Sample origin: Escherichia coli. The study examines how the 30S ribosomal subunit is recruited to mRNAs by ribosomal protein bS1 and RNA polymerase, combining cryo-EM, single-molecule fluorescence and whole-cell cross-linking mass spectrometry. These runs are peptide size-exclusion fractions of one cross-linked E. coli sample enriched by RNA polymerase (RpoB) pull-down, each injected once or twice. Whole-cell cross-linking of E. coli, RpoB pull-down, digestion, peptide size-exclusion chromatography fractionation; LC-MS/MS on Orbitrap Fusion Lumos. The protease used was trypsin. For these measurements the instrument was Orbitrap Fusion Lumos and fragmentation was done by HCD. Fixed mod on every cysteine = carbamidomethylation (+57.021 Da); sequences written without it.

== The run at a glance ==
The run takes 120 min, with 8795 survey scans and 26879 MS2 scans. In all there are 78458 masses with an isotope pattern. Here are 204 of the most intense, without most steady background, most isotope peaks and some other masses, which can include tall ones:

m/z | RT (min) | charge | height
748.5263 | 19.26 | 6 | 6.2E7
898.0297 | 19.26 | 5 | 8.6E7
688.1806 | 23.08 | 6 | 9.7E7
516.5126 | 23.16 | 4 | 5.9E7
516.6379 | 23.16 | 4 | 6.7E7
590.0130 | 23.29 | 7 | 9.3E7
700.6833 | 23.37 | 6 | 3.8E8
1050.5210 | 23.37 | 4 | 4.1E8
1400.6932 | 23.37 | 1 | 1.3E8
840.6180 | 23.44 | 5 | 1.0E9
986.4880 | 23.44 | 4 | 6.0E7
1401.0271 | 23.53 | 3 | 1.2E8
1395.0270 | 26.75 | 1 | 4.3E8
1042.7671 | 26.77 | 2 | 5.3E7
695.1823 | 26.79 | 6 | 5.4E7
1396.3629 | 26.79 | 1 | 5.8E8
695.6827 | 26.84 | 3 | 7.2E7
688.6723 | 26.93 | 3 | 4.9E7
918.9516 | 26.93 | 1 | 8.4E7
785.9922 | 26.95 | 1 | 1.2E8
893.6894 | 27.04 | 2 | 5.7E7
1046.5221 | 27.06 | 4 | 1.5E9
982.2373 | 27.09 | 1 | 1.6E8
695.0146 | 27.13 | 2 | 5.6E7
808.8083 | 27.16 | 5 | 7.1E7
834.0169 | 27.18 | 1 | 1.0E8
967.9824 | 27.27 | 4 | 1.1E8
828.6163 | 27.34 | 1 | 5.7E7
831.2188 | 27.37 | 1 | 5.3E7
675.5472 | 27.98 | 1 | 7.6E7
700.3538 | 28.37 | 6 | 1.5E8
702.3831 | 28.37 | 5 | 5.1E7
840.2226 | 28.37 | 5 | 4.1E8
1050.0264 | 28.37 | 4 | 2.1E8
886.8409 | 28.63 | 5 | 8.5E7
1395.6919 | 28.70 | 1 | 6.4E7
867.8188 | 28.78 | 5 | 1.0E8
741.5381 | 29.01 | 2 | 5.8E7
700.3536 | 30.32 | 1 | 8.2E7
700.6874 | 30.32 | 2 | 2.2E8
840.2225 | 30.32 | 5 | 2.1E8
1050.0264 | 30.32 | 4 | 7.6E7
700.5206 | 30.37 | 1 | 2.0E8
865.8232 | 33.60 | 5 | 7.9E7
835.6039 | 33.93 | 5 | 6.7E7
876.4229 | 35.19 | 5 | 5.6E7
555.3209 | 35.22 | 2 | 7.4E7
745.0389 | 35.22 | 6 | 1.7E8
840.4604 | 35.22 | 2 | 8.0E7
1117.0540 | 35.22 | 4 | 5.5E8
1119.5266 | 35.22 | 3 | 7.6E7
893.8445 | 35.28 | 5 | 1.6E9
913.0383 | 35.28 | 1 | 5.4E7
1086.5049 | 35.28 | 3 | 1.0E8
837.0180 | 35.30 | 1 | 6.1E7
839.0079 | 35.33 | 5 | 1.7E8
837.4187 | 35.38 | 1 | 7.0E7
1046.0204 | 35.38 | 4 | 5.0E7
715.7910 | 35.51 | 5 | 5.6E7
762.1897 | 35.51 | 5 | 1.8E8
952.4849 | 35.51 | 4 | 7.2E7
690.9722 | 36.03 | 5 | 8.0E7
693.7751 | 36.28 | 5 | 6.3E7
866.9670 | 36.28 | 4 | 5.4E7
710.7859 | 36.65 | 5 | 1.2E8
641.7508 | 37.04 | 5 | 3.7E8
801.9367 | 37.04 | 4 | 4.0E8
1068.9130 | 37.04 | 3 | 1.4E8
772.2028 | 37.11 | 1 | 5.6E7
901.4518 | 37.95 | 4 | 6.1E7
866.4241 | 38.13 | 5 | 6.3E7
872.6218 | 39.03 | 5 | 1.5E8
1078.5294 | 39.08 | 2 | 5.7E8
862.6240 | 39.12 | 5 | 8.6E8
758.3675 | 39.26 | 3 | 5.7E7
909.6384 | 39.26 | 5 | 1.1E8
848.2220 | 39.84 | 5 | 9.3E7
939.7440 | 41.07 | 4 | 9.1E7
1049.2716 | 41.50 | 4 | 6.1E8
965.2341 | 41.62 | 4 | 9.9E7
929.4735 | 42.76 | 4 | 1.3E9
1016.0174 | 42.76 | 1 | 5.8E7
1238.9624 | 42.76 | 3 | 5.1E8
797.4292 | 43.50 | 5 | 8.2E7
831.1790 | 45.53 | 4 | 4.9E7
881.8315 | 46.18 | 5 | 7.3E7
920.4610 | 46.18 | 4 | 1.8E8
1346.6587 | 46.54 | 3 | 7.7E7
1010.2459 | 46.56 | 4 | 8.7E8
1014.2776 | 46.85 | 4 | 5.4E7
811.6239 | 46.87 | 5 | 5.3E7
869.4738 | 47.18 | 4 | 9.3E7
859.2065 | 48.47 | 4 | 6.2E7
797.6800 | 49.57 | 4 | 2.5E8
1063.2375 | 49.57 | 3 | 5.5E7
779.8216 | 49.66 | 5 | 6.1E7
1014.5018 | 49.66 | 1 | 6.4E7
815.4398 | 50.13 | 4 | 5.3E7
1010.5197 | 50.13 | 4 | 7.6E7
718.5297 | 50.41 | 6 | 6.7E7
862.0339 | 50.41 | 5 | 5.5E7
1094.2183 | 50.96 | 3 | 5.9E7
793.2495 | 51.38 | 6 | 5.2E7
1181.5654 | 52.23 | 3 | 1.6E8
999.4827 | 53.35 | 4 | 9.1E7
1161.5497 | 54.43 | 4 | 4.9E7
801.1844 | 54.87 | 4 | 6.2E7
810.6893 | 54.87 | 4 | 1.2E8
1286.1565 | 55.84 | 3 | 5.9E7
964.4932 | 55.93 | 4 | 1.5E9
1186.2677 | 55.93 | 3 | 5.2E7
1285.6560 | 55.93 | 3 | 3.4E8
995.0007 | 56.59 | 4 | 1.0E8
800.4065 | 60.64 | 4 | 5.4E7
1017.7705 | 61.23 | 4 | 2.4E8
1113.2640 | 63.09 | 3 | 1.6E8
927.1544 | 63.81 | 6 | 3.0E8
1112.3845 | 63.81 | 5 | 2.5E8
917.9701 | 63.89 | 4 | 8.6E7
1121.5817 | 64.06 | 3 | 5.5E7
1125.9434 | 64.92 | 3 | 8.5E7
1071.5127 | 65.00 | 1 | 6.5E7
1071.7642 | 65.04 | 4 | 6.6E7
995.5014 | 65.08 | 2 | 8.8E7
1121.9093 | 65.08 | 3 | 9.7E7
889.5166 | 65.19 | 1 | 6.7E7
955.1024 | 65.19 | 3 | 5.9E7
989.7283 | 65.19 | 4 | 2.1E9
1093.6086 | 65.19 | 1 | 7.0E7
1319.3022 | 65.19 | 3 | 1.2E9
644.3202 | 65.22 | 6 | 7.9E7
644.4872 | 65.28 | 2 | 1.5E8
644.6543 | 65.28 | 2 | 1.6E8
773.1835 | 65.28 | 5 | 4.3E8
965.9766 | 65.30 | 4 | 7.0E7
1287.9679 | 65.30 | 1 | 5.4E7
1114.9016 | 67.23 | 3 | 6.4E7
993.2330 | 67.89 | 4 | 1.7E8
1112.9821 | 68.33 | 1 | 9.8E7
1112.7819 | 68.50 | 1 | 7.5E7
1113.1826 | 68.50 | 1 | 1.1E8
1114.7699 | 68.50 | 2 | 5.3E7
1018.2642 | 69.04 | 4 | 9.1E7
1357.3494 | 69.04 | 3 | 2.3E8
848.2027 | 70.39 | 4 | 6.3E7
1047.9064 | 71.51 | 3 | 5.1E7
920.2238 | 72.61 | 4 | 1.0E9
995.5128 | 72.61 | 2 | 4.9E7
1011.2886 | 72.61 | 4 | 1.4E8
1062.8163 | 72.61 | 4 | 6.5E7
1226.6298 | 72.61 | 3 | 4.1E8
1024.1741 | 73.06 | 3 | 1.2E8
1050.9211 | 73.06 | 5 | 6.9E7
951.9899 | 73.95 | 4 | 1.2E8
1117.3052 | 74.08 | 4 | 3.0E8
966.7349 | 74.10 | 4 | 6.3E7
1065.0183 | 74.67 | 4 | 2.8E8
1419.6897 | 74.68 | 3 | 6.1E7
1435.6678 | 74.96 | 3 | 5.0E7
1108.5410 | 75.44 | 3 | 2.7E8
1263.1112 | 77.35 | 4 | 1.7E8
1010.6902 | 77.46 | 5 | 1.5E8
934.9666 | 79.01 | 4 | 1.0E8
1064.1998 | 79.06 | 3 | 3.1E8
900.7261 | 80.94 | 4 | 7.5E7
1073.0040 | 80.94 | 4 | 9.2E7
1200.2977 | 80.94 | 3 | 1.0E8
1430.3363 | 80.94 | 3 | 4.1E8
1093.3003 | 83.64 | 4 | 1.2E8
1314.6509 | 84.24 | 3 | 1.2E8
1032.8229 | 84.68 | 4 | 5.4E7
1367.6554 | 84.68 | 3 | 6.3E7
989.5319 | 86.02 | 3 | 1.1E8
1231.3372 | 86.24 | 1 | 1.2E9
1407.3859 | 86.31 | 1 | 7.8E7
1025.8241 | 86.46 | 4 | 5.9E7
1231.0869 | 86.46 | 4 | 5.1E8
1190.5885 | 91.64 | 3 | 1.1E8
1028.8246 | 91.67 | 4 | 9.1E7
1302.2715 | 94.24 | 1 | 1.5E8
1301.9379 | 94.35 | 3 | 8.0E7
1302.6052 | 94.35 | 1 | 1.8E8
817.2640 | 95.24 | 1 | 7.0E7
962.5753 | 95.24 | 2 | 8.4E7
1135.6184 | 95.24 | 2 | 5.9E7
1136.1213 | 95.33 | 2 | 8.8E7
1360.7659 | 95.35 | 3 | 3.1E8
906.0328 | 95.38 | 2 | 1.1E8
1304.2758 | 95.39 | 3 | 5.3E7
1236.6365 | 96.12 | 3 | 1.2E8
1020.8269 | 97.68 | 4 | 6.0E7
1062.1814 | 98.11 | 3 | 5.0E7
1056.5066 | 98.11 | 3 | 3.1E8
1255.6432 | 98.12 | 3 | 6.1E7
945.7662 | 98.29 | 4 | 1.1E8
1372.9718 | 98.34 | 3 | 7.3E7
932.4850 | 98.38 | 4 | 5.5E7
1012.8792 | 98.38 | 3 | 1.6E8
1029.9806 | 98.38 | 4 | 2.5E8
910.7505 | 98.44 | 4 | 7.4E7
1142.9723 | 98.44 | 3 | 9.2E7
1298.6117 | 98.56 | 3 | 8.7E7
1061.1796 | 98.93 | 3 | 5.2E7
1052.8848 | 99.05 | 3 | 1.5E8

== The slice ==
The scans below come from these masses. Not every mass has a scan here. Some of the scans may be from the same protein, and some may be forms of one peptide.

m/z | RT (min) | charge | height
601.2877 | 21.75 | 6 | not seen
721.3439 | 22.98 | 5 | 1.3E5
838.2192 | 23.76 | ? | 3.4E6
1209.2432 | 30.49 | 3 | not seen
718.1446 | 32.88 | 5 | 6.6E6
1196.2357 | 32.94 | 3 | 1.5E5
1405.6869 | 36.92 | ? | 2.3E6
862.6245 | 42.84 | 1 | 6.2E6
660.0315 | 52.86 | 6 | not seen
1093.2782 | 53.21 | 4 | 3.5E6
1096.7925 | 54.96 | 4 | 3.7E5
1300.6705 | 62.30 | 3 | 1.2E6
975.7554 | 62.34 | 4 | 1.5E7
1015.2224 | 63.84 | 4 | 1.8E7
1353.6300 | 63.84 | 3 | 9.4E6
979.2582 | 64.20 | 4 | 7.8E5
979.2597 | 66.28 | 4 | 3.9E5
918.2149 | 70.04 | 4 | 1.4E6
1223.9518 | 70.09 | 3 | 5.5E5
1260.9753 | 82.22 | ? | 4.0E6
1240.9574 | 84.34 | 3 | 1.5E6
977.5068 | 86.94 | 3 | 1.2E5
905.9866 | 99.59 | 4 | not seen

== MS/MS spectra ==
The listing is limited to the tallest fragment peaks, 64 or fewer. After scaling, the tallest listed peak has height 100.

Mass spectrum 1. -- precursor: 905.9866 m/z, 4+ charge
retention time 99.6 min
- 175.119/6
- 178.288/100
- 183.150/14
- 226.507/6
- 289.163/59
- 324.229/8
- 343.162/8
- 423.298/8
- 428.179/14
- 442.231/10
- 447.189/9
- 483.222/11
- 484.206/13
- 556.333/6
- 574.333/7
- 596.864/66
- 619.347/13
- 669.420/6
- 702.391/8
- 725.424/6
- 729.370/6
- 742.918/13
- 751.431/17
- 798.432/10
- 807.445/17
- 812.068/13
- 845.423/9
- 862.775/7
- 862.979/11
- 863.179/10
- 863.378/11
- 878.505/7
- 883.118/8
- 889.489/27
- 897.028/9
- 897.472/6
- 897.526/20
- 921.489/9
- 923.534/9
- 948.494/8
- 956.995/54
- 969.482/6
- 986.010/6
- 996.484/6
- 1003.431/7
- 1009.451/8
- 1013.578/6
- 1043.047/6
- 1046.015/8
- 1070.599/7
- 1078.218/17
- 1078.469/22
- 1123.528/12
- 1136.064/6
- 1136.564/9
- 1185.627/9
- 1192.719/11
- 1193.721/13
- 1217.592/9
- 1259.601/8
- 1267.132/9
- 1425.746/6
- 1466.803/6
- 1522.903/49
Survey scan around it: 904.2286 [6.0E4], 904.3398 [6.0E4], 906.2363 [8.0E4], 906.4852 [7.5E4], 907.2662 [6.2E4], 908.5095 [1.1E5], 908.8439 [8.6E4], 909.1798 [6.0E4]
Interpreted peaks:
| m/z | ion |
|---|---|
| 175.119 | y_1 +R |
| 574.333 | y_5 |
| 702.391 | y_6 +Q |
| 1013.578 | y_9 +PTI |
| 1070.599 | y_10 +G |
| 1185.627 | y_11 +D |
| 1466.803 | y_14 +PLA |
| 956.995 | y_18++ |
| 556.333 | b_5 |
| 669.420 | b_6 +I |
| 1425.746 | b_14 |
Interpretation: IIDTLIEAGADALELGIPFSDPLADGPTIQNATLR (90%)

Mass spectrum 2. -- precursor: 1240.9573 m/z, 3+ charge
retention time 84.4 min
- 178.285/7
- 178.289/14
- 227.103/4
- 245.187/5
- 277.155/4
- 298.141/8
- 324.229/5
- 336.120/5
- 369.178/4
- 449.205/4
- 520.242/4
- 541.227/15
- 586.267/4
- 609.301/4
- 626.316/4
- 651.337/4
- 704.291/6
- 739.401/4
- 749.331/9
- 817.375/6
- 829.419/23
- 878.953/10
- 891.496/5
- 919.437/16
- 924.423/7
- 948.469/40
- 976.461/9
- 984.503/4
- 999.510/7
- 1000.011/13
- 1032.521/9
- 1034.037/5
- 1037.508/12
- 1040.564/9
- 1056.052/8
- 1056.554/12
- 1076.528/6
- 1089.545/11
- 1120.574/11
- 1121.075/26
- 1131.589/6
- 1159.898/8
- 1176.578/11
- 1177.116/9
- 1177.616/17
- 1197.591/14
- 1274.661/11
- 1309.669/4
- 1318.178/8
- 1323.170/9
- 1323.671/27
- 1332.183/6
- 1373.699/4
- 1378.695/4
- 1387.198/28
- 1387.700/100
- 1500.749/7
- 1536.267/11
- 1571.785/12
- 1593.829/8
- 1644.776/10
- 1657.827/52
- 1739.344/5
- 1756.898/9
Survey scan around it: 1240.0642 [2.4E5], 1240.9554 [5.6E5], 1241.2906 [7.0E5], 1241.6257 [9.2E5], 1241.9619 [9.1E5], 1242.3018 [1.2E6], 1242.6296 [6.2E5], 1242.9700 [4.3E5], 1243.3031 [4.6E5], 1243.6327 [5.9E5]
Interpreted peaks:
| m/z | ion |
|---|---|
| 245.187 | y_2 +LL |
| 651.337 | y_6 |
| 948.469 | y_9 +PEA |
| 1076.528 | y_10 +Q |
| 609.301 | b_6 |
| 924.423 | b_8 +WE |
| 1037.508 | b_9 +L |
| 999.510 | b_19++ |
| 1056.052 | b_20++ +L |
| 1120.574 | b_21++ +E |
| 1177.116 | b_22++ +L |
| 1323.170 | b_24++ +EY |
| 1387.198 | b_25++ +Q |
| 1378.695 | b_25-NH3++ |
| 298.141 | int(PEA) |
| 336.120 | int(GDY) |
| 369.178 | int(PEAA) |
| 449.205 | int(GDYL) |
| 541.227 | int(PEAAGD) |
| 1000.011 | b_19++ isotope |
| 1056.554 | b_20++ isotope |
| 1121.075 | b_21++ isotope |
| 1177.616 | b_22++ isotope |
| 1323.671 | b_24++ isotope |
Interpretation: VGDSIHWELPGGVATHLEVLELEYQPEAAGDYLL (90%)

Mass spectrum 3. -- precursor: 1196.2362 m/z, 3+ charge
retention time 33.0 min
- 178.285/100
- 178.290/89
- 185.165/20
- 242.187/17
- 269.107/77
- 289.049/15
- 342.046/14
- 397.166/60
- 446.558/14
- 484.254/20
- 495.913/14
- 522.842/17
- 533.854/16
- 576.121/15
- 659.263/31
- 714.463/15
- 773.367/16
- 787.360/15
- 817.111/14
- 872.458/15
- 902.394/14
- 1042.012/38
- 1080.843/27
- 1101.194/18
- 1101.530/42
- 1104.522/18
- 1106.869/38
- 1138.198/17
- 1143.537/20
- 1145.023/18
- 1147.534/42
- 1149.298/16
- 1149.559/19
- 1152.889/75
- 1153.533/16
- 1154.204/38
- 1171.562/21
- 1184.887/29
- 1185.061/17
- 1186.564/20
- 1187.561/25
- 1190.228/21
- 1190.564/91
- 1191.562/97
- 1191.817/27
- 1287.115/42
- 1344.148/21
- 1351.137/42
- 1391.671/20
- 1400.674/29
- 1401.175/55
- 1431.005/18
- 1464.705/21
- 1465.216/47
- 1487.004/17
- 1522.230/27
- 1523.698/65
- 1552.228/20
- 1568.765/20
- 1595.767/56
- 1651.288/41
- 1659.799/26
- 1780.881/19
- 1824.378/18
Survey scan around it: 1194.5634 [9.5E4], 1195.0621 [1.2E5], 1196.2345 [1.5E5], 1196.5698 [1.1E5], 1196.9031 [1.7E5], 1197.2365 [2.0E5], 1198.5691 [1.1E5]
Interpreted peaks:
| m/z | ion |
|---|---|
| 484.254 | y_4 |
| 773.367 | y_7 +MTG |
| 1171.562 | y_21++ |
| 1351.137 | y_24++ +EMV |
| 1400.674 | y_25++ +V |
| 1464.705 | y_26++ +K |
| 1522.230 | y_27++ +D |
| 1595.767 | y_28++ +F |
| 1659.799 | y_29++ +Q |
| 1106.869 | y_29+++ |
| 269.107 | b_2 +MH |
| 397.166 | b_3 +Q |
| 659.263 | b_5 +FD |
| 787.360 | b_6 +K |
| 1042.012 | b_17++ |
| 1186.564 | b_20++ +SMA |
| 1523.698 | b_26++ |
| 1552.228 | b_27++ +G |
| 1391.671 | y_25-H2O++ |
| 1651.288 | y_29-NH3++ |
| 1568.765 | b_13-NH3 |
| 1190.228 | prec-H2O+++ |
| 1190.564 | prec-NH3+++ |
| 1401.175 | y_25++ isotope |
| 1465.216 | y_26++ isotope |
Interpretation: MHQFDKVEMVQIVRPEDSMAALEEMTGHAEK (90%)

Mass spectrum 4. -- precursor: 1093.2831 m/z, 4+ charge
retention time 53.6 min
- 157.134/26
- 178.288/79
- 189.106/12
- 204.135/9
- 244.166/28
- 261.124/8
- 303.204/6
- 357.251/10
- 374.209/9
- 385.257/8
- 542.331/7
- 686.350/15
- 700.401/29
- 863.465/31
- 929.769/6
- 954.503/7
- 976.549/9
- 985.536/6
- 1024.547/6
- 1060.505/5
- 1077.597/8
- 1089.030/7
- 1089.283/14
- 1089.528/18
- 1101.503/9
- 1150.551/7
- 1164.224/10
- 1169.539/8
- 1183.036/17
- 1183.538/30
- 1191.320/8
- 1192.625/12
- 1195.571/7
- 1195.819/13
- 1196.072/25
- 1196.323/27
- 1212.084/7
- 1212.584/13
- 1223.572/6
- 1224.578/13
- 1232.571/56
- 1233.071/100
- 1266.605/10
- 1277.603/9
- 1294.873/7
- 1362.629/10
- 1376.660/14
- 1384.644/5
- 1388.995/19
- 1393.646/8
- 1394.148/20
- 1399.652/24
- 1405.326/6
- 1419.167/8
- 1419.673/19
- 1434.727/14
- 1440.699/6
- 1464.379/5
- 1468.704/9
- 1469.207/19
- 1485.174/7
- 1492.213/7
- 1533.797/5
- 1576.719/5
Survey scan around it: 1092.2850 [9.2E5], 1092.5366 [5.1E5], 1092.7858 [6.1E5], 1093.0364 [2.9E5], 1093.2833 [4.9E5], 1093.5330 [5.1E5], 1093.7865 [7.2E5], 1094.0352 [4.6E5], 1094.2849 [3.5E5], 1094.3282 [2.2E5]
Interpreted peaks:
| m/z | ion |
|---|---|
| 244.166 | y_2 +PK |
| 357.251 | y_3 +L |
| 542.331 | y_5 +GQ |
| 700.401 | y_7 +GT |
| 863.465 | y_8 +Y |
| 976.549 | y_9 +L |
| 1077.597 | y_10 +T |
| 1192.625 | y_11 +D |
| 1434.727 | y_13 +NQ |
| 1533.797 | y_14 +V |
| 1101.503 | b_19++ |
| 1183.036 | b_20++ +Y |
| 1232.571 | b_21++ +V |
| 1362.629 | b_23++ +PY |
| 1419.167 | b_24++ +L |
| 1468.704 | b_25++ +V |
| 1223.572 | b_21-H2O++ |
| 157.134 | a_2 |
| 1089.030 | prec-NH3++++ |
| 374.209 | int(PYL) |
| 1089.283 | prec-NH3++++ isotope |
| 1089.528 | prec-NH3++++ 2nd isotope |
| 1183.538 | b_20++ isotope |
| 1233.071 | b_21++ isotope |
| 1419.673 | b_24++ isotope |
| 1469.207 | b_25++ isotope |
Interpretation: ALSQFMLDLHTEQHGYSENYVPYLVNQDTLYGTGQLPK (90%)

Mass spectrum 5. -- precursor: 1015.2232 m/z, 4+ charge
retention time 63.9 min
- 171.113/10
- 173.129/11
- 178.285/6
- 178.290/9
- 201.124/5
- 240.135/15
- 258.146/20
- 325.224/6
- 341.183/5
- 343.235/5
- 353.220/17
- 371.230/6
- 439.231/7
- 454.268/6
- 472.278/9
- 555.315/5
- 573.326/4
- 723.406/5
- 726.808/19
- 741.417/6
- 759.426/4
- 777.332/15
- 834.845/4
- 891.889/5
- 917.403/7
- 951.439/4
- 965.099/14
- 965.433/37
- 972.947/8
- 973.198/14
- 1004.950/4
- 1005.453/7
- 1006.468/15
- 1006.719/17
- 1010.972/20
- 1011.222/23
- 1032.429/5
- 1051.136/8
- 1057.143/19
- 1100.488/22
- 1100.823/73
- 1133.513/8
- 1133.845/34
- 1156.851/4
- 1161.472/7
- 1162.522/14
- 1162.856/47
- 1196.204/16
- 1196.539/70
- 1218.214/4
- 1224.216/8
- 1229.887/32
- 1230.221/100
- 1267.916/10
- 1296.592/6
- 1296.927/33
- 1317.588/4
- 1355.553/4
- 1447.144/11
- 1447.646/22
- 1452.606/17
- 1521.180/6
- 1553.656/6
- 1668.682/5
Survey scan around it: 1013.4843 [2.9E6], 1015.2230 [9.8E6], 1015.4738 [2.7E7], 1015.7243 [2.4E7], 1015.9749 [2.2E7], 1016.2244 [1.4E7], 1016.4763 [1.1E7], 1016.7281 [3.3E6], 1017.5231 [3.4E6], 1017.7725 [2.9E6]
Interpreted peaks:
| m/z | ion |
|---|---|
| 439.231 | y_3 +TYR |
| 917.403 | y_7 |
| 1032.429 | y_8 +D |
| 1161.472 | y_9 +E |
| 1355.553 | y_11 +GH |
| 1452.606 | y_12 +P |
| 726.808 | y_12++ |
| 1553.656 | y_13 +T |
| 777.332 | y_13++ |
| 1668.682 | y_14 +D |
| 834.845 | y_14++ |
| 1004.950 | y_17++ +NLL |
| 1447.144 | y_24++ |
| 965.099 | y_24+++ |
| 1100.488 | y_27+++ +MQF |
| 1133.513 | y_28+++ +V |
| 1162.522 | y_29+++ +S |
| 1196.204 | y_30+++ +T |
| 1229.887 | y_31+++ +T |
| 1296.592 | y_33+++ +SI |
| 171.113 | b_2 +GI |
| 258.146 | b_3 +S |
| 371.230 | b_4 +I |
| 472.278 | b_5 +T |
| 573.326 | b_6 +T |
| 759.426 | b_8 +SV |
| 240.135 | b_3-H2O |
| 353.220 | b_4-H2O |
| 454.268 | b_5-H2O |
| 555.315 | b_6-H2O |
| 741.417 | b_8-H2O |
| 343.235 | a_4 |
| 1010.972 | prec-NH3++++ |
| 965.433 | y_24+++ isotope |
| 1005.453 | y_17++ isotope |
| 1011.222 | prec-NH3++++ isotope |
| 1100.823 | y_27+++ isotope |
| 1162.856 | y_29+++ isotope |
| 1230.221 | y_31+++ isotope |
| 1447.646 | y_24++ isotope |
Interpretation: GISITTSVMQFPYHDCLVNLLDTPGHEDFSEDTYR (99%)

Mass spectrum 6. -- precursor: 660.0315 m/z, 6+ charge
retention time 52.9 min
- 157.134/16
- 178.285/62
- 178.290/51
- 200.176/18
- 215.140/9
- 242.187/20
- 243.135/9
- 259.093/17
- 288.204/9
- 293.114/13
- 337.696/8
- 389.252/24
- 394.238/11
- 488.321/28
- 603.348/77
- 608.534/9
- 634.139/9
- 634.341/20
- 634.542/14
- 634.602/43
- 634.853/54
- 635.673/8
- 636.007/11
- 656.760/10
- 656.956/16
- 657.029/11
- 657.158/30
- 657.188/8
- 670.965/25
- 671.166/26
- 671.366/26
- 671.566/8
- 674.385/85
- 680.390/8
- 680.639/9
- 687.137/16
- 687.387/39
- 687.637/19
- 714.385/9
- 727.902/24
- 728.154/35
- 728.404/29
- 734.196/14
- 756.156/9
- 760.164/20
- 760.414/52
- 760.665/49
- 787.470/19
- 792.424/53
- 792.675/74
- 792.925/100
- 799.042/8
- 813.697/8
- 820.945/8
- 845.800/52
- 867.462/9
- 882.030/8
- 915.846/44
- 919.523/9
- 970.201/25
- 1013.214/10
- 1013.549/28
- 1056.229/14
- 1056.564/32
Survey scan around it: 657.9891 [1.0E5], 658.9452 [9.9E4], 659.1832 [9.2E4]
Interpreted peaks:
| m/z | ion |
|---|---|
| 288.204 | y_2 +IR |
| 389.252 | y_3 +T |
| 488.321 | y_4 +V |
| 603.348 | y_5 +D |
| 674.385 | y_6 +A |
| 337.696 | y_6++ |
| 787.470 | y_7 +I |
| 394.238 | y_7++ |
| 919.523 | b_16++ |
| 845.800 | b_22+++ |
| 915.846 | b_24+++ +PL |
| 970.201 | b_25+++ +Y |
| 1013.214 | b_26+++ +E |
| 1056.229 | b_27+++ +E |
| 1013.549 | b_26+++ isotope |
| 1056.564 | b_27+++ isotope |
Interpretation: RPLLHVETPPREVLEALANERNPLYEEIADVTIR as its M+2 isotope (85%); another sequence or form (15%)

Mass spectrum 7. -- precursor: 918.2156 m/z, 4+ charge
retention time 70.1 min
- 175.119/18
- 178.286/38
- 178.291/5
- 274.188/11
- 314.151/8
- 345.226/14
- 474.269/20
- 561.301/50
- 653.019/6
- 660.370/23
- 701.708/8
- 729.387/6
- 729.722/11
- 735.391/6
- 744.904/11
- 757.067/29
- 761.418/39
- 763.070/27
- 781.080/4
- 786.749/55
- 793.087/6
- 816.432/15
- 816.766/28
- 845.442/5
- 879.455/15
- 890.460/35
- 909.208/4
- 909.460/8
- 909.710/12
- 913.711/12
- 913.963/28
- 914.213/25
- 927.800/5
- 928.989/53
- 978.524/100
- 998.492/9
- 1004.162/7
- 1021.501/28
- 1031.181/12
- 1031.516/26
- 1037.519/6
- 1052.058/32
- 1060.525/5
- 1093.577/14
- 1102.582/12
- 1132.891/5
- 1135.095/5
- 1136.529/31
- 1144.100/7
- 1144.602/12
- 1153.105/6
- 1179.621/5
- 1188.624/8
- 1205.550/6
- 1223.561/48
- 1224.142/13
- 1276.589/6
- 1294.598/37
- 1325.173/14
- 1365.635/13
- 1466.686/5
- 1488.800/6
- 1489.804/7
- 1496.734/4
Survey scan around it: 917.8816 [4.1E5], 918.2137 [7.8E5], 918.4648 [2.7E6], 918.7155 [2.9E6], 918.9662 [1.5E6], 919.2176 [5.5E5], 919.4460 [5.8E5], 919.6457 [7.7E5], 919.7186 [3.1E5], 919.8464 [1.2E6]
Interpreted peaks:
| m/z | ion |
|---|---|
| 175.119 | y_1 +R |
| 274.188 | y_2 +V |
| 345.226 | y_3 +A |
| 474.269 | y_4 +E |
| 561.301 | y_5 +S |
| 660.370 | y_6 +V |
| 761.418 | y_7 +T |
| 890.460 | y_8 +E |
| 1021.501 | y_9 +M |
| 1136.529 | y_10 +D |
| 1223.561 | y_11 +S |
| 1294.598 | y_12 +A |
| 1365.635 | y_13 +A |
| 1466.686 | y_14 +T |
| 1488.800 | b_13 |
| 744.904 | b_13++ |
| 879.455 | b_16++ +PGD |
| 928.989 | b_17++ +V |
| 978.524 | b_18++ +V |
| 1052.058 | b_19++ +F |
| 701.708 | b_19+++ |
| 1102.582 | b_20++ +T |
| 735.391 | b_20+++ |
| 1153.105 | b_21++ +T |
| 1188.624 | b_22++ +A |
| 1224.142 | b_23++ +A |
| 816.432 | b_23+++ |
| 845.442 | b_24+++ +S |
| 1325.173 | b_25++ +D |
| 1004.162 | b_28+++ +MET |
| 1132.891 | b_32+++ |
| 1205.550 | y_11-H2O |
| 1276.589 | y_12-H2O |
| 1093.577 | b_20-H2O++ |
| 1144.100 | b_21-H2O++ |
| 1144.602 | b_21-NH3++ |
| 1179.621 | b_22-H2O++ |
| 1496.734 | b_28-H2O++ |
| 913.711 | prec-H2O++++ |
| 913.963 | prec-NH3++++ |
| 816.766 | b_23+++ isotope |
| 914.213 | prec-NH3++++ isotope |
| 1489.804 | b_13 isotope |
Interpretation: GINLLHELVQAHYPGDVVFTTAASDMETVSEAVR (99%)

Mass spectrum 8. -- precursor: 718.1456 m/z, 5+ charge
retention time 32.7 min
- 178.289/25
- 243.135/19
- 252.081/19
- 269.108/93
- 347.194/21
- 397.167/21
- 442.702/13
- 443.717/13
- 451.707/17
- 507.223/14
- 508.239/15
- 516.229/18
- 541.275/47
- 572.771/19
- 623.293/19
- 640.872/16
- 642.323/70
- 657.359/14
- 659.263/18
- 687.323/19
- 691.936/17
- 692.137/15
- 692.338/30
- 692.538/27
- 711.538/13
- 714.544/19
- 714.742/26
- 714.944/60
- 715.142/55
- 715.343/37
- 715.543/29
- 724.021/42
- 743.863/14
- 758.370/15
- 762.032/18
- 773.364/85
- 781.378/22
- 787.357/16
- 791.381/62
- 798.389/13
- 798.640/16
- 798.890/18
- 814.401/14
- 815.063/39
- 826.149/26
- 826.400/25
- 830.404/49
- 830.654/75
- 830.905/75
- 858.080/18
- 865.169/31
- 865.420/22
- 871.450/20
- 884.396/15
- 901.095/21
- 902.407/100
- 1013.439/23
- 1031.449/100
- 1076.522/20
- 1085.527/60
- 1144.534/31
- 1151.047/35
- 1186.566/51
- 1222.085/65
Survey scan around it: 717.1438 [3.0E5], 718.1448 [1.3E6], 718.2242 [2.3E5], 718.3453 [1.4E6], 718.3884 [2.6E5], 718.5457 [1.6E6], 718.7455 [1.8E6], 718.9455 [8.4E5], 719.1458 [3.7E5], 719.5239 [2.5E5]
Same neutral mass as scan 3, in a different charge state and at about the same time. Shared peaks include scan 3's b_2, b_3, b_5, b_6, b_20++ and y_7.
Interpreted peaks:
| m/z | ion |
|---|---|
| 347.194 | y_3 +AEK |
| 541.275 | y_5 +GH |
| 642.323 | y_6 +T |
| 773.364 | y_7 +M |
| 902.407 | y_8 +E |
| 451.707 | y_8++ |
| 1031.449 | y_9 +E |
| 516.229 | y_9++ |
| 1144.534 | y_10 +L |
| 572.771 | y_10++ |
| 781.378 | y_21+++ |
| 814.401 | y_22+++ +V |
| 858.080 | y_23+++ +M |
| 901.095 | y_24+++ +E |
| 691.936 | y_30^5 |
| 269.108 | b_2 +MH |
| 397.167 | b_3 +Q |
| 659.263 | b_5 +FD |
| 787.357 | b_6 +K |
| 443.717 | b_7++ +V |
| 508.239 | b_8++ +E |
| 623.293 | b_10++ +MV |
| 687.323 | b_11++ +Q |
| 743.863 | b_12++ +I |
| 871.450 | b_14++ +VR |
| 1085.527 | b_18++ |
| 724.021 | b_18+++ |
| 1151.047 | b_19++ +M |
| 1186.566 | b_20++ +A |
| 791.381 | b_20+++ |
| 1222.085 | b_21++ +A |
| 815.063 | b_21+++ |
| 884.396 | y_8-H2O |
| 442.702 | y_8-H2O++ |
| 1013.439 | y_9-H2O |
| 507.223 | y_9-H2O++ |
| 1076.522 | b_18-H2O++ |
| 714.544 | prec-H2O^5 |
| 714.742 | prec-NH3^5 |
| 243.135 | int(LE) |
| 692.137 | y_30^5 isotope |
| 692.338 | y_30^5 2nd isotope |
| 692.538 | y_30^5 3rd isotope |
| 714.944 | prec-NH3^5 isotope |
| 715.142 | prec-NH3^5 2nd isotope |
| 715.343 | prec-NH3^5 3rd isotope |
Interpretation: MHQFDKVEMVQIVRPEDSMAALEEMTGHAEK (99%)

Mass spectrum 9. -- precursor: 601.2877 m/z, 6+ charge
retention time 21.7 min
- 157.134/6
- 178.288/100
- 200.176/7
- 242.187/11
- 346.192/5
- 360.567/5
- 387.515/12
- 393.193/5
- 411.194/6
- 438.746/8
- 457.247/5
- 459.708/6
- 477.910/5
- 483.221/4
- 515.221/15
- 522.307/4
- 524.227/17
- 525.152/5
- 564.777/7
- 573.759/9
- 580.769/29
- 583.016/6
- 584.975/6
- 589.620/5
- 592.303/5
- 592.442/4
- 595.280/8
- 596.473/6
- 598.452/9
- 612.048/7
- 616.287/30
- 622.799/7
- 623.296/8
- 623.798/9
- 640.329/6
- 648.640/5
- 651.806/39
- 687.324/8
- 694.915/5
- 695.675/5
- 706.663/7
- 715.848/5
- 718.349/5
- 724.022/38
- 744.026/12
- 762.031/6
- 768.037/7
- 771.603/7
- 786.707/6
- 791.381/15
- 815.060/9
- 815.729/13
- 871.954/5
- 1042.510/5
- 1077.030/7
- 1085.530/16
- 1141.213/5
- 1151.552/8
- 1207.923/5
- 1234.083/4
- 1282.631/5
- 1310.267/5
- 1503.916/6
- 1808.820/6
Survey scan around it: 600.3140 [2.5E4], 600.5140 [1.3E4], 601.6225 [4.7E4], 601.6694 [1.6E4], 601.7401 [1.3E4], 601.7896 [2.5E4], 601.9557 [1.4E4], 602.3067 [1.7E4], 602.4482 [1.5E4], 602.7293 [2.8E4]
Against scan 8, the neutral mass is about 15.99 Da heavier. The peaks in common include that scan's b_10++, b_11++, b_18++, b_18+++, b_20+++ and b_21+++. Moved by the same mass, divided by the ion's charge: that scan's y_8++ to 459.708, y_9++ to 524.227, y_10++ to 580.769, y_21+++ to 786.707.
Interpreted peaks:
| m/z | ion |
|---|---|
| 459.708 | y_8++ |
| 524.227 | y_9++ +E |
| 580.769 | y_10++ +L |
| 387.515 | y_10+++ |
| 616.287 | y_11++ +A |
| 411.194 | y_11+++ |
| 651.806 | y_12++ +A |
| 744.026 | y_20+++ |
| 786.707 | y_21+++ +Q |
| 573.759 | b_9++ |
| 623.296 | b_10++ +V |
| 687.324 | b_11++ +Q |
| 1085.530 | b_18++ |
| 724.022 | b_18+++ |
| 791.381 | b_20+++ +MA |
| 815.060 | b_21+++ +A |
| 515.221 | y_9-H2O++ |
| 598.452 | prec-NH3^6 |
| 623.798 | b_10++ isotope |
Interpretation: MHQFDKVEMVQIVRPEDSMAALEEM(ox)TGHAEK (90%)

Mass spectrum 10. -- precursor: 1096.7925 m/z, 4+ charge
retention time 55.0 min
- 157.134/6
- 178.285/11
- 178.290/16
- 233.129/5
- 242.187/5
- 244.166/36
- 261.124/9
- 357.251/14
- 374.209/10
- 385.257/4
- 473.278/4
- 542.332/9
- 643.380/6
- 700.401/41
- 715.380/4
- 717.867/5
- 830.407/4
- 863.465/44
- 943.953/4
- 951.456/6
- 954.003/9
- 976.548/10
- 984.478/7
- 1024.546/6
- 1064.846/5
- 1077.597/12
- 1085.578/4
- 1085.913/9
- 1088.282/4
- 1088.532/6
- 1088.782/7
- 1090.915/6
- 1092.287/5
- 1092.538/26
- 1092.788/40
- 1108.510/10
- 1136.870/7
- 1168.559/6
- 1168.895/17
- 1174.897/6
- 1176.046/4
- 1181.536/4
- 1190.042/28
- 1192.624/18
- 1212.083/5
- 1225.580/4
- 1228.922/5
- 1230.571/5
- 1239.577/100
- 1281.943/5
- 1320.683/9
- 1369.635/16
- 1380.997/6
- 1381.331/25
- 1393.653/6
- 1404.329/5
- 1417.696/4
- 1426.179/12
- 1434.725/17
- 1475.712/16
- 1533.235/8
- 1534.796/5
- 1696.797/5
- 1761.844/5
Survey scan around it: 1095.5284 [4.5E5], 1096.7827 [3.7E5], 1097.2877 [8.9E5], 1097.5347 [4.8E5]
Interpreted peaks: none made
Interpretation: no peptide assigned

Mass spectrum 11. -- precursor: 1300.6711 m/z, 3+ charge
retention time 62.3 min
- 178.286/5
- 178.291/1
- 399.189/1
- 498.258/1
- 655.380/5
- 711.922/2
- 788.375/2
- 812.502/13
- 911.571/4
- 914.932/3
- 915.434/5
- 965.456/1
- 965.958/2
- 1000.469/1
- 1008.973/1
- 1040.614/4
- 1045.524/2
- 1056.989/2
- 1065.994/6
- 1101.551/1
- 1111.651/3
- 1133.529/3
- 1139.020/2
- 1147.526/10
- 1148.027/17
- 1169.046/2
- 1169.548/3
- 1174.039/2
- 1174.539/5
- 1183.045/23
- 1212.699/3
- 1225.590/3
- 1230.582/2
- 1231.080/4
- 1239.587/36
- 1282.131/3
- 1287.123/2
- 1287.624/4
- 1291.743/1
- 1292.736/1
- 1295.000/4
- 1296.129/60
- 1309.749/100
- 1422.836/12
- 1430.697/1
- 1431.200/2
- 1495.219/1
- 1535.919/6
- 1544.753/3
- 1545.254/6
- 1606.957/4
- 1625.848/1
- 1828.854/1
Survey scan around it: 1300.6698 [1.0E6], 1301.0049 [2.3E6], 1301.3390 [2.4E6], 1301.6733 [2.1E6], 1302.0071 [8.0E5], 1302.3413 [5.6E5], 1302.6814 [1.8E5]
Interpreted peaks:
| m/z | ion |
|---|---|
| 812.502 | y_7 |
| 911.571 | y_8 +V |
| 1040.614 | y_9 +E |
| 1111.651 | y_10 +A |
| 1212.699 | y_11 +T |
| 1309.749 | y_12 +P |
| 655.380 | y_12++ |
| 1422.836 | y_13 +I |
| 711.922 | y_13++ |
| 1535.919 | y_14 +L |
| 1606.957 | y_15 +A |
| 788.375 | b_7 |
| 1045.524 | b_9 +TR |
| 1828.854 | b_16 |
| 914.932 | b_16++ |
| 965.456 | b_17++ +T |
| 1008.973 | b_18++ +S |
| 1065.994 | b_19++ +N |
| 1147.526 | b_20++ +Y |
| 1183.045 | b_21++ +A |
| 1239.587 | b_22++ +L |
| 1296.129 | b_23++ +I |
| 1430.697 | b_26++ +PTA |
| 1495.219 | b_27++ +E |
| 1544.753 | b_28++ +V |
| 1291.743 | y_12-H2O |
| 1292.736 | y_12-NH3 |
| 1056.989 | b_19-H2O++ |
| 1139.020 | b_20-NH3++ |
| 1174.039 | b_21-H2O++ |
| 1174.539 | b_21-NH3++ |
| 1230.582 | b_22-H2O++ |
| 1231.080 | b_22-NH3++ |
| 1287.123 | b_23-H2O++ |
| 1287.624 | b_23-NH3++ |
| 1295.000 | prec-NH3+++ |
| 399.189 | int(PTAE) |
| 498.258 | int(PTAEV) |
| 915.434 | b_16++ isotope |
| 965.958 | b_17++ isotope |
| 1148.027 | b_20++ isotope |
| 1431.200 | b_26++ isotope |
| 1545.254 | b_28++ isotope |
Interpretation: FAGDLFHTRPLEEEADTSNYALIPTAEVPLTNLVR (90%)

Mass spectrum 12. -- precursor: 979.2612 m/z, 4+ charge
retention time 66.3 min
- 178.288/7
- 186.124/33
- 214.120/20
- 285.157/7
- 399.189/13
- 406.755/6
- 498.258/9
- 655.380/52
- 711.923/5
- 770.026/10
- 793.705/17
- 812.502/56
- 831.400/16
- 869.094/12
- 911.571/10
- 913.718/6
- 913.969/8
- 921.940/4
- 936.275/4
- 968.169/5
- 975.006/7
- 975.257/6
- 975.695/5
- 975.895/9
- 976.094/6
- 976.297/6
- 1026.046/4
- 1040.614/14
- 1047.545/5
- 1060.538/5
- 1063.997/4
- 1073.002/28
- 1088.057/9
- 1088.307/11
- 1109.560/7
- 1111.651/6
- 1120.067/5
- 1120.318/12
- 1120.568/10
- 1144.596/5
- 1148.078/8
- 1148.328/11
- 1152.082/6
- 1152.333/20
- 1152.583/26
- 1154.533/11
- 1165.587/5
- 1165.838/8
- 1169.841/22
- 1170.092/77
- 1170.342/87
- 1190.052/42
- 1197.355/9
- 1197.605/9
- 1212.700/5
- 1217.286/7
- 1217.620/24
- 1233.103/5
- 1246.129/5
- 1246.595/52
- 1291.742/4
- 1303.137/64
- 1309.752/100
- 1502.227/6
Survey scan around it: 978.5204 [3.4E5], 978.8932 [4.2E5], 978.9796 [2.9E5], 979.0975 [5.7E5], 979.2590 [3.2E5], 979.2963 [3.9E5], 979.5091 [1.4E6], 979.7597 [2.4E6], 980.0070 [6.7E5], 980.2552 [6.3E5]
Interpreted peaks:
| m/z | ion |
|---|---|
| 812.502 | y_7 |
| 406.755 | y_7++ |
| 911.571 | y_8 +V |
| 1040.614 | y_9 +E |
| 1111.651 | y_10 +A |
| 1212.700 | y_11 +T |
| 1309.752 | y_12 +P |
| 655.380 | y_12++ |
| 711.923 | y_13++ +I |
| 921.940 | b_16++ |
| 1073.002 | b_19++ +TSN |
| 1154.533 | b_20++ +Y |
| 770.026 | b_20+++ |
| 1190.052 | b_21++ +A |
| 793.705 | b_21+++ |
| 1246.595 | b_22++ +L |
| 831.400 | b_22+++ |
| 1303.137 | b_23++ +I |
| 869.094 | b_23+++ |
| 1502.227 | b_27++ |
| 1291.742 | y_12-H2O |
| 1063.997 | b_19-H2O++ |
| 975.006 | prec-NH3++++ |
| 399.189 | int(PTAE) |
| 498.258 | int(PTAEV) |
| 975.257 | prec-NH3++++ isotope |
Interpretation: FAGDLFHTRPLE(me)EEADTSNYALIPTAEVPLTNLVR (10%); FAGDLFHTRPLEEE(me)ADTSNYALIPTAEVPLTNLVR (10%); FAGDLFHTRPLEE(me)EADTSNYALIPTAEVPLTNLVR (10%); another sequence or form (70%)
The site of the modification is ambiguous.

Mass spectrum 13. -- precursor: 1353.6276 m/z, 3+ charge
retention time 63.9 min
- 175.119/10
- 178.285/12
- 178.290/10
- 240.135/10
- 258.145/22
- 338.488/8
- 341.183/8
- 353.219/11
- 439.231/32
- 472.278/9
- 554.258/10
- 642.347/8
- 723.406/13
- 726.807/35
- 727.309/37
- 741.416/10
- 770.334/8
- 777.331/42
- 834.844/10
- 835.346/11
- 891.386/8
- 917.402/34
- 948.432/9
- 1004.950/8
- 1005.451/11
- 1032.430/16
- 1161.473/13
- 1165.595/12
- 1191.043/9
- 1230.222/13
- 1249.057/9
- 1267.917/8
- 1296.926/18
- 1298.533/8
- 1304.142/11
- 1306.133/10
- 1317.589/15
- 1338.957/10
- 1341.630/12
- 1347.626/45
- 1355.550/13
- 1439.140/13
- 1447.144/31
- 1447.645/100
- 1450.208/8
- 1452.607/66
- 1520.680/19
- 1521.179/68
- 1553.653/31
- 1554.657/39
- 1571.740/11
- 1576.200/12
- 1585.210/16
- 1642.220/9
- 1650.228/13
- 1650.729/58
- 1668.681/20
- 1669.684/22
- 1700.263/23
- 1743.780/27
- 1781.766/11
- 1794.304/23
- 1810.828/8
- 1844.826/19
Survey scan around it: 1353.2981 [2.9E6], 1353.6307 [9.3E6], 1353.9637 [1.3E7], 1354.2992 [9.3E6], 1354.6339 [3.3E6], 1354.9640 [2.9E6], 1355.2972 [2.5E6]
Compared with scan 5, this peptide measures about 1.00 Da heavier. The peaks in common include scan 5's y_9, y_11, y_12, y_12++, y_13, y_13++, y_14 and y_14++. Shifted by that mass, divided by the ion's charge: scan 5's y_17++ to 1005.451, y_24++ to 1447.645, y_33+++ to 1296.926.
Interpreted peaks:
| m/z | ion |
|---|---|
| 175.119 | y_1 +R |
| 439.231 | y_3 +TY |
| 554.258 | y_4 +D |
| 770.334 | y_6 +SE |
| 917.402 | y_7 +F |
| 1032.430 | y_8 +D |
| 1161.473 | y_9 +E |
| 1298.533 | y_10 +H |
| 1355.550 | y_11 +G |
| 1452.607 | y_12 +P |
| 726.807 | y_12++ |
| 1553.653 | y_13 +T |
| 777.331 | y_13++ |
| 1668.681 | y_14 +D |
| 834.844 | y_14++ |
| 1781.766 | y_15 +L |
| 891.386 | y_15++ |
| 1005.451 | y_17++ +N(deam)L |
| 1249.057 | y_21++ |
| 1317.589 | y_22++ +H |
| 1447.645 | y_24++ +PY |
| 1521.179 | y_25++ +F |
| 1585.210 | y_26++ +Q |
| 1650.729 | y_27++ +M |
| 1700.263 | y_28++ +V |
| 1743.780 | y_29++ +S |
| 1794.304 | y_30++ +T |
| 1844.826 | y_31++ +T |
| 1267.917 | y_32+++ +I |
| 1296.926 | y_33+++ +S |
| 258.145 | b_3 +GIS |
| 472.278 | b_5 +IT |
| 1165.595 | b_11 |
| 1304.142 | b_23++ |
| 1571.740 | b_28++ |
| 1810.828 | b_32++ |
| 1576.200 | y_26-H2O++ |
| 1642.220 | y_27-NH3++ |
| 240.135 | b_3-H2O |
| 353.219 | b_4-H2O |
| 642.347 | b_7-H2O |
| 741.416 | b_8-H2O |
| 1347.626 | prec-H2O+++ |
| 727.309 | y_12++ isotope |
| 835.346 | y_14++ isotope |
| 1554.657 | y_13 isotope |
| 1669.684 | y_14 isotope |
Interpretation: GISITTSVMQFPYHDCLVN(deam)LLDTPGHEDFSEDTYR (60%); another sequence or form (40%)

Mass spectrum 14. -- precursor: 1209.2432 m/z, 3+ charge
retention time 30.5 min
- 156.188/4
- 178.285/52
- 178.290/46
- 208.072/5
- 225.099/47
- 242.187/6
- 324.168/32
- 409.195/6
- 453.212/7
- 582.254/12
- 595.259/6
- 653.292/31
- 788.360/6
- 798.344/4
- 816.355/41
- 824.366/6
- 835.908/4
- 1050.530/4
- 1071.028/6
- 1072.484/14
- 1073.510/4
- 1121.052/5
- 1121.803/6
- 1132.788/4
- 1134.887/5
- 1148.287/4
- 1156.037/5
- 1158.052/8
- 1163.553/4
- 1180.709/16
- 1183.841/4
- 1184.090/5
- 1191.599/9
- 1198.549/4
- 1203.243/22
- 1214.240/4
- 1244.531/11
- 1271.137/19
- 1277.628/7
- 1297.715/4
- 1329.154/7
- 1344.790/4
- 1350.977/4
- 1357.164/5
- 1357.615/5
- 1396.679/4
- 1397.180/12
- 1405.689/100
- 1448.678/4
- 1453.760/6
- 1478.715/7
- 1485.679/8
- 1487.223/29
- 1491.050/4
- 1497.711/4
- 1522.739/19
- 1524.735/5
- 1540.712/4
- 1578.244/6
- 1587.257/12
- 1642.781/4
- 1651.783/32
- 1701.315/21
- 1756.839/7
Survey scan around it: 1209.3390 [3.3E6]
Interpreted peaks:
| m/z | ion |
|---|---|
| 409.195 | y_3 +MMK |
| 595.259 | y_5 +GE |
| 824.366 | y_7 +TQ |
| 1072.484 | y_9 +TF |
| 1244.531 | y_11 +GD |
| 1357.615 | y_12 +I |
| 1485.679 | y_13 +Q |
| 1756.839 | y_16 +GTI |
| 1158.052 | y_21++ |
| 1271.137 | y_23++ +IL |
| 1357.164 | y_25++ +GD |
| 1405.689 | y_26++ +P |
| 1487.223 | y_27++ +Y |
| 1522.739 | y_28++ +A |
| 1587.257 | y_29++ +E |
| 1651.783 | y_30++ +E |
| 1701.315 | y_31++ +V |
| 225.099 | b_2 +SH |
| 324.168 | b_3 +V |
| 453.212 | b_4 +E |
| 582.254 | b_5 +E |
| 653.292 | b_6 +A |
| 816.355 | b_7 +Y |
| 1198.549 | b_11 |
| 1071.028 | b_20++ |
| 1191.599 | b_22++ +QI |
| 1277.628 | b_24++ +GD |
| 1396.679 | y_26-H2O++ |
| 1397.180 | y_26-NH3++ |
| 1478.715 | y_27-NH3++ |
| 1578.244 | y_29-H2O++ |
| 1642.781 | y_30-H2O++ |
| 798.344 | b_7-H2O |
| 788.360 | a_7 |
| 1203.243 | prec-H2O+++ |
Interpretation: SHVEEAYPGDILGLHNHGTIQIGDTFTQGEMMK (99%)

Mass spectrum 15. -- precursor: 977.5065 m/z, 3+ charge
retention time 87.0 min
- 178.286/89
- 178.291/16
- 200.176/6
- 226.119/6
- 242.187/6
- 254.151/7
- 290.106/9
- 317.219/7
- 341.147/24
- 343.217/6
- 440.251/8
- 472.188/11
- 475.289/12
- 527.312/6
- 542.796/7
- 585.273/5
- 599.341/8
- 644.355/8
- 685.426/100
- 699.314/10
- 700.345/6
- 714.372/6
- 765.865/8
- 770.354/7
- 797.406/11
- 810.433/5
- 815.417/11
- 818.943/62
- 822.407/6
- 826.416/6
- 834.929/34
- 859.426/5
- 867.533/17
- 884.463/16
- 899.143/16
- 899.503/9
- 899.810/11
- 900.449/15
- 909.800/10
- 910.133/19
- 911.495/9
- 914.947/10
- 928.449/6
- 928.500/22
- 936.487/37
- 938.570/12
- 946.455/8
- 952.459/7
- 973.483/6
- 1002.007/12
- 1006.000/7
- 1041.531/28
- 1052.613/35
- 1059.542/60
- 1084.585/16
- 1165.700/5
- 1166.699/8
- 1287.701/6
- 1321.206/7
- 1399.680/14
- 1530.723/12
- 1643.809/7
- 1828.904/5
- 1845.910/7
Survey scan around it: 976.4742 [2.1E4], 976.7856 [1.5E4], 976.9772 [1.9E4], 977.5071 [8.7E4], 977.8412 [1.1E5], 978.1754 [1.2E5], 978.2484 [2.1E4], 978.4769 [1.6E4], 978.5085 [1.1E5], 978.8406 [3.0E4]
Interpreted peaks: none made
Interpretation: no reliable match

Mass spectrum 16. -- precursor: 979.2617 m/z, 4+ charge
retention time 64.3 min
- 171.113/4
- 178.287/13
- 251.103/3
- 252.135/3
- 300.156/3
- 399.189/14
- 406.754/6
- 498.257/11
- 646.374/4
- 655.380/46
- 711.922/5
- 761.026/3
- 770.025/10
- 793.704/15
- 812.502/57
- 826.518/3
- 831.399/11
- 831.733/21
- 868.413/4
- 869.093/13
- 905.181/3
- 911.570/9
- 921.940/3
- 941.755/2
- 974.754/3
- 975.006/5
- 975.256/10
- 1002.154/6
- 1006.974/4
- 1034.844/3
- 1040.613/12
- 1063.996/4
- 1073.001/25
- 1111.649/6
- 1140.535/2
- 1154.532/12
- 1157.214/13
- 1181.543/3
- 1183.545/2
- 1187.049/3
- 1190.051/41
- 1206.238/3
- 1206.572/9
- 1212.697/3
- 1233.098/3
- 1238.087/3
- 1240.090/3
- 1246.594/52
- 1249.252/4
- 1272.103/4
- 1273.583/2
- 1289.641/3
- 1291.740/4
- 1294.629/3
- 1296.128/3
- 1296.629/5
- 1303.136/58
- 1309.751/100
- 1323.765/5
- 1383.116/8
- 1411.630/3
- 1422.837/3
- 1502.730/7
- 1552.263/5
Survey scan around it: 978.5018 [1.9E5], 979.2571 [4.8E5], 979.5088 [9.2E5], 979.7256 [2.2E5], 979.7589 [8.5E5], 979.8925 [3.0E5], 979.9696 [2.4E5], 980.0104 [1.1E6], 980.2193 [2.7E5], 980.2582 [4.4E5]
Interpreted peaks: none made
Interpretation: not identified

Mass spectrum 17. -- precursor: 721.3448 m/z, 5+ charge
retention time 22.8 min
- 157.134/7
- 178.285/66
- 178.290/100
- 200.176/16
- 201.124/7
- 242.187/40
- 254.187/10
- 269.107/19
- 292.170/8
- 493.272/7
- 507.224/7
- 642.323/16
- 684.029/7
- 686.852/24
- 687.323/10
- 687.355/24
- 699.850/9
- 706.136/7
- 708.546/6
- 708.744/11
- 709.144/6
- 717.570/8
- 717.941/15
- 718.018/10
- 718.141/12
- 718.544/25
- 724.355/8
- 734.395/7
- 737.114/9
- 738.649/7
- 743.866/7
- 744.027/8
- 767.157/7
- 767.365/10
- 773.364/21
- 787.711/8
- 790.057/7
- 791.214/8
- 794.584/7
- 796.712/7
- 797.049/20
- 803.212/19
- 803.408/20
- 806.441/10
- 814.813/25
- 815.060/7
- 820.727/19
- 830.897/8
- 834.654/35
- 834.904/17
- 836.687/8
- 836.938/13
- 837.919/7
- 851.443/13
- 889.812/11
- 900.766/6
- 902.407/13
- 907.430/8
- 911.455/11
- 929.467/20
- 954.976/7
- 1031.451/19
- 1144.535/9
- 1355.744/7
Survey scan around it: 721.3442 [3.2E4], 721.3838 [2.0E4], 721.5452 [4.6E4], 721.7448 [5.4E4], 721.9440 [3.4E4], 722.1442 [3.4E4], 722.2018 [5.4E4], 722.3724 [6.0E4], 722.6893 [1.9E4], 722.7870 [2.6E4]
Against scan 8, this peptide measures about 16.00 Da heavier. The peaks in common include that scan's b_2, b_11++, b_12++, y_6, y_7, y_8, y_9 and y_10. Moved by the same mass, divided by the ion's charge: that scan's b_20+++ to 796.712.
Interpreted peaks:
| m/z | ion |
|---|---|
| 642.323 | y_6 |
| 773.364 | y_7 +M |
| 902.407 | y_8 +E |
| 1031.451 | y_9 +E |
| 1144.535 | y_10 +L |
| 744.027 | y_20+++ |
| 269.107 | b_2 +MH |
| 687.323 | b_11++ |
| 743.866 | b_12++ +I |
| 796.712 | b_20+++ |
| 507.224 | y_9-H2O++ |
| 708.546 | prec-CH4SO^5 |
| 717.941 | prec-NH3^5 |
| 708.744 | prec-CH4SO^5 isotope |
| 718.141 | prec-NH3^5 isotope |
| 797.049 | b_20+++ isotope |
Interpretation: MHQFDKVEMVQIVRPEDSM(ox)AALEEMTGHAEK (90%)

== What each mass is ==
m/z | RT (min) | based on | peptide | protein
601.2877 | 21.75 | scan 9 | MHQFDKVEMVQIVRPEDSMAALEEM(ox)TGHAEK | serS
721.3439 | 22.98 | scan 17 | MHQFDKVEMVQIVRPEDSM(ox)AALEEMTGHAEK | serS
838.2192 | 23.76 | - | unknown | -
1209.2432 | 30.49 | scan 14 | SHVEEAYPGDILGLHNHGTIQIGDTFTQGEMMK | prfC
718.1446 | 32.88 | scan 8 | MHQFDKVEMVQIVRPEDSMAALEEMTGHAEK | serS
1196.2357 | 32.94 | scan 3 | MHQFDKVEMVQIVRPEDSMAALEEMTGHAEK | serS
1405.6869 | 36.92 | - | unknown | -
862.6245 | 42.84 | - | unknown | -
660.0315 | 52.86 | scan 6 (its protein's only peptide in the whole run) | RPLLHVETPPREVLEALANERNPLYEEIADVTIR as its M+2 isotope | aroK (rests on one peptide)
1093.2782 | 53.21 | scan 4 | ALSQFMLDLHTEQHGYSENYVPYLVNQDTLYGTGQLPK | serS
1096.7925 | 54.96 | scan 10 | unknown | -
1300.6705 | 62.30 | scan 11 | FAGDLFHTRPLEEEADTSNYALIPTAEVPLTNLVR | serS
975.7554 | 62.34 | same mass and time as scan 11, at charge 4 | FAGDLFHTRPLEEEADTSNYALIPTAEVPLTNLVR | serS
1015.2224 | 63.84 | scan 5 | GISITTSVMQFPYHDCLVNLLDTPGHEDFSEDTYR | prfC
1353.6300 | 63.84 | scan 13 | GISITTSVMQFPYHDCLVN(deam)LLDTPGHEDFSEDTYR (uncertain) | prfC, if the peptide is right
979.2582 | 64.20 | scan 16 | unknown | -
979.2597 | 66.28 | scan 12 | FAGDLFHTRPLE(me)EEADTSNYALIPTAEVPLTNLVR (only a guess) | serS, if the peptide is right
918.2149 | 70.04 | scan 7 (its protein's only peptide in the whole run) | GINLLHELVQAHYPGDVVFTTAASDMETVSEAVR | dpiA (rests on one peptide)
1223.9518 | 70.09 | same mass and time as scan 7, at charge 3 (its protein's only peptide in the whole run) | GINLLHELVQAHYPGDVVFTTAASDMETVSEAVR | dpiA (rests on one peptide)
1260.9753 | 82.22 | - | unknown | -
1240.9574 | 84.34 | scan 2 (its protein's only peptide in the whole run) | VGDSIHWELPGGVATHLEVLELEYQPEAAGDYLL | rnk (rests on one peptide)
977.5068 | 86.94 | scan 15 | unknown | -
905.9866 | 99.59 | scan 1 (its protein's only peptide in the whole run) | IIDTLIEAGADALELGIPFSDPLADGPTIQNATLR | trpA (rests on one peptide)

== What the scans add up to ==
- Scans 3, 4, 8, 9, 11 and 17: 3 peptides of Serine--tRNA ligase (serS, P0A8L3). These scans cover residues 175-247 and 284-314 of its 430 residues. Scan 12 may belong here too.
- Scans 5 and 14: 2 peptides of Peptide chain release factor 3 (prfC, P0A7I6). These scans cover residues 67-101 and 354-386 of its 529 residues. Scan 13 may belong here too.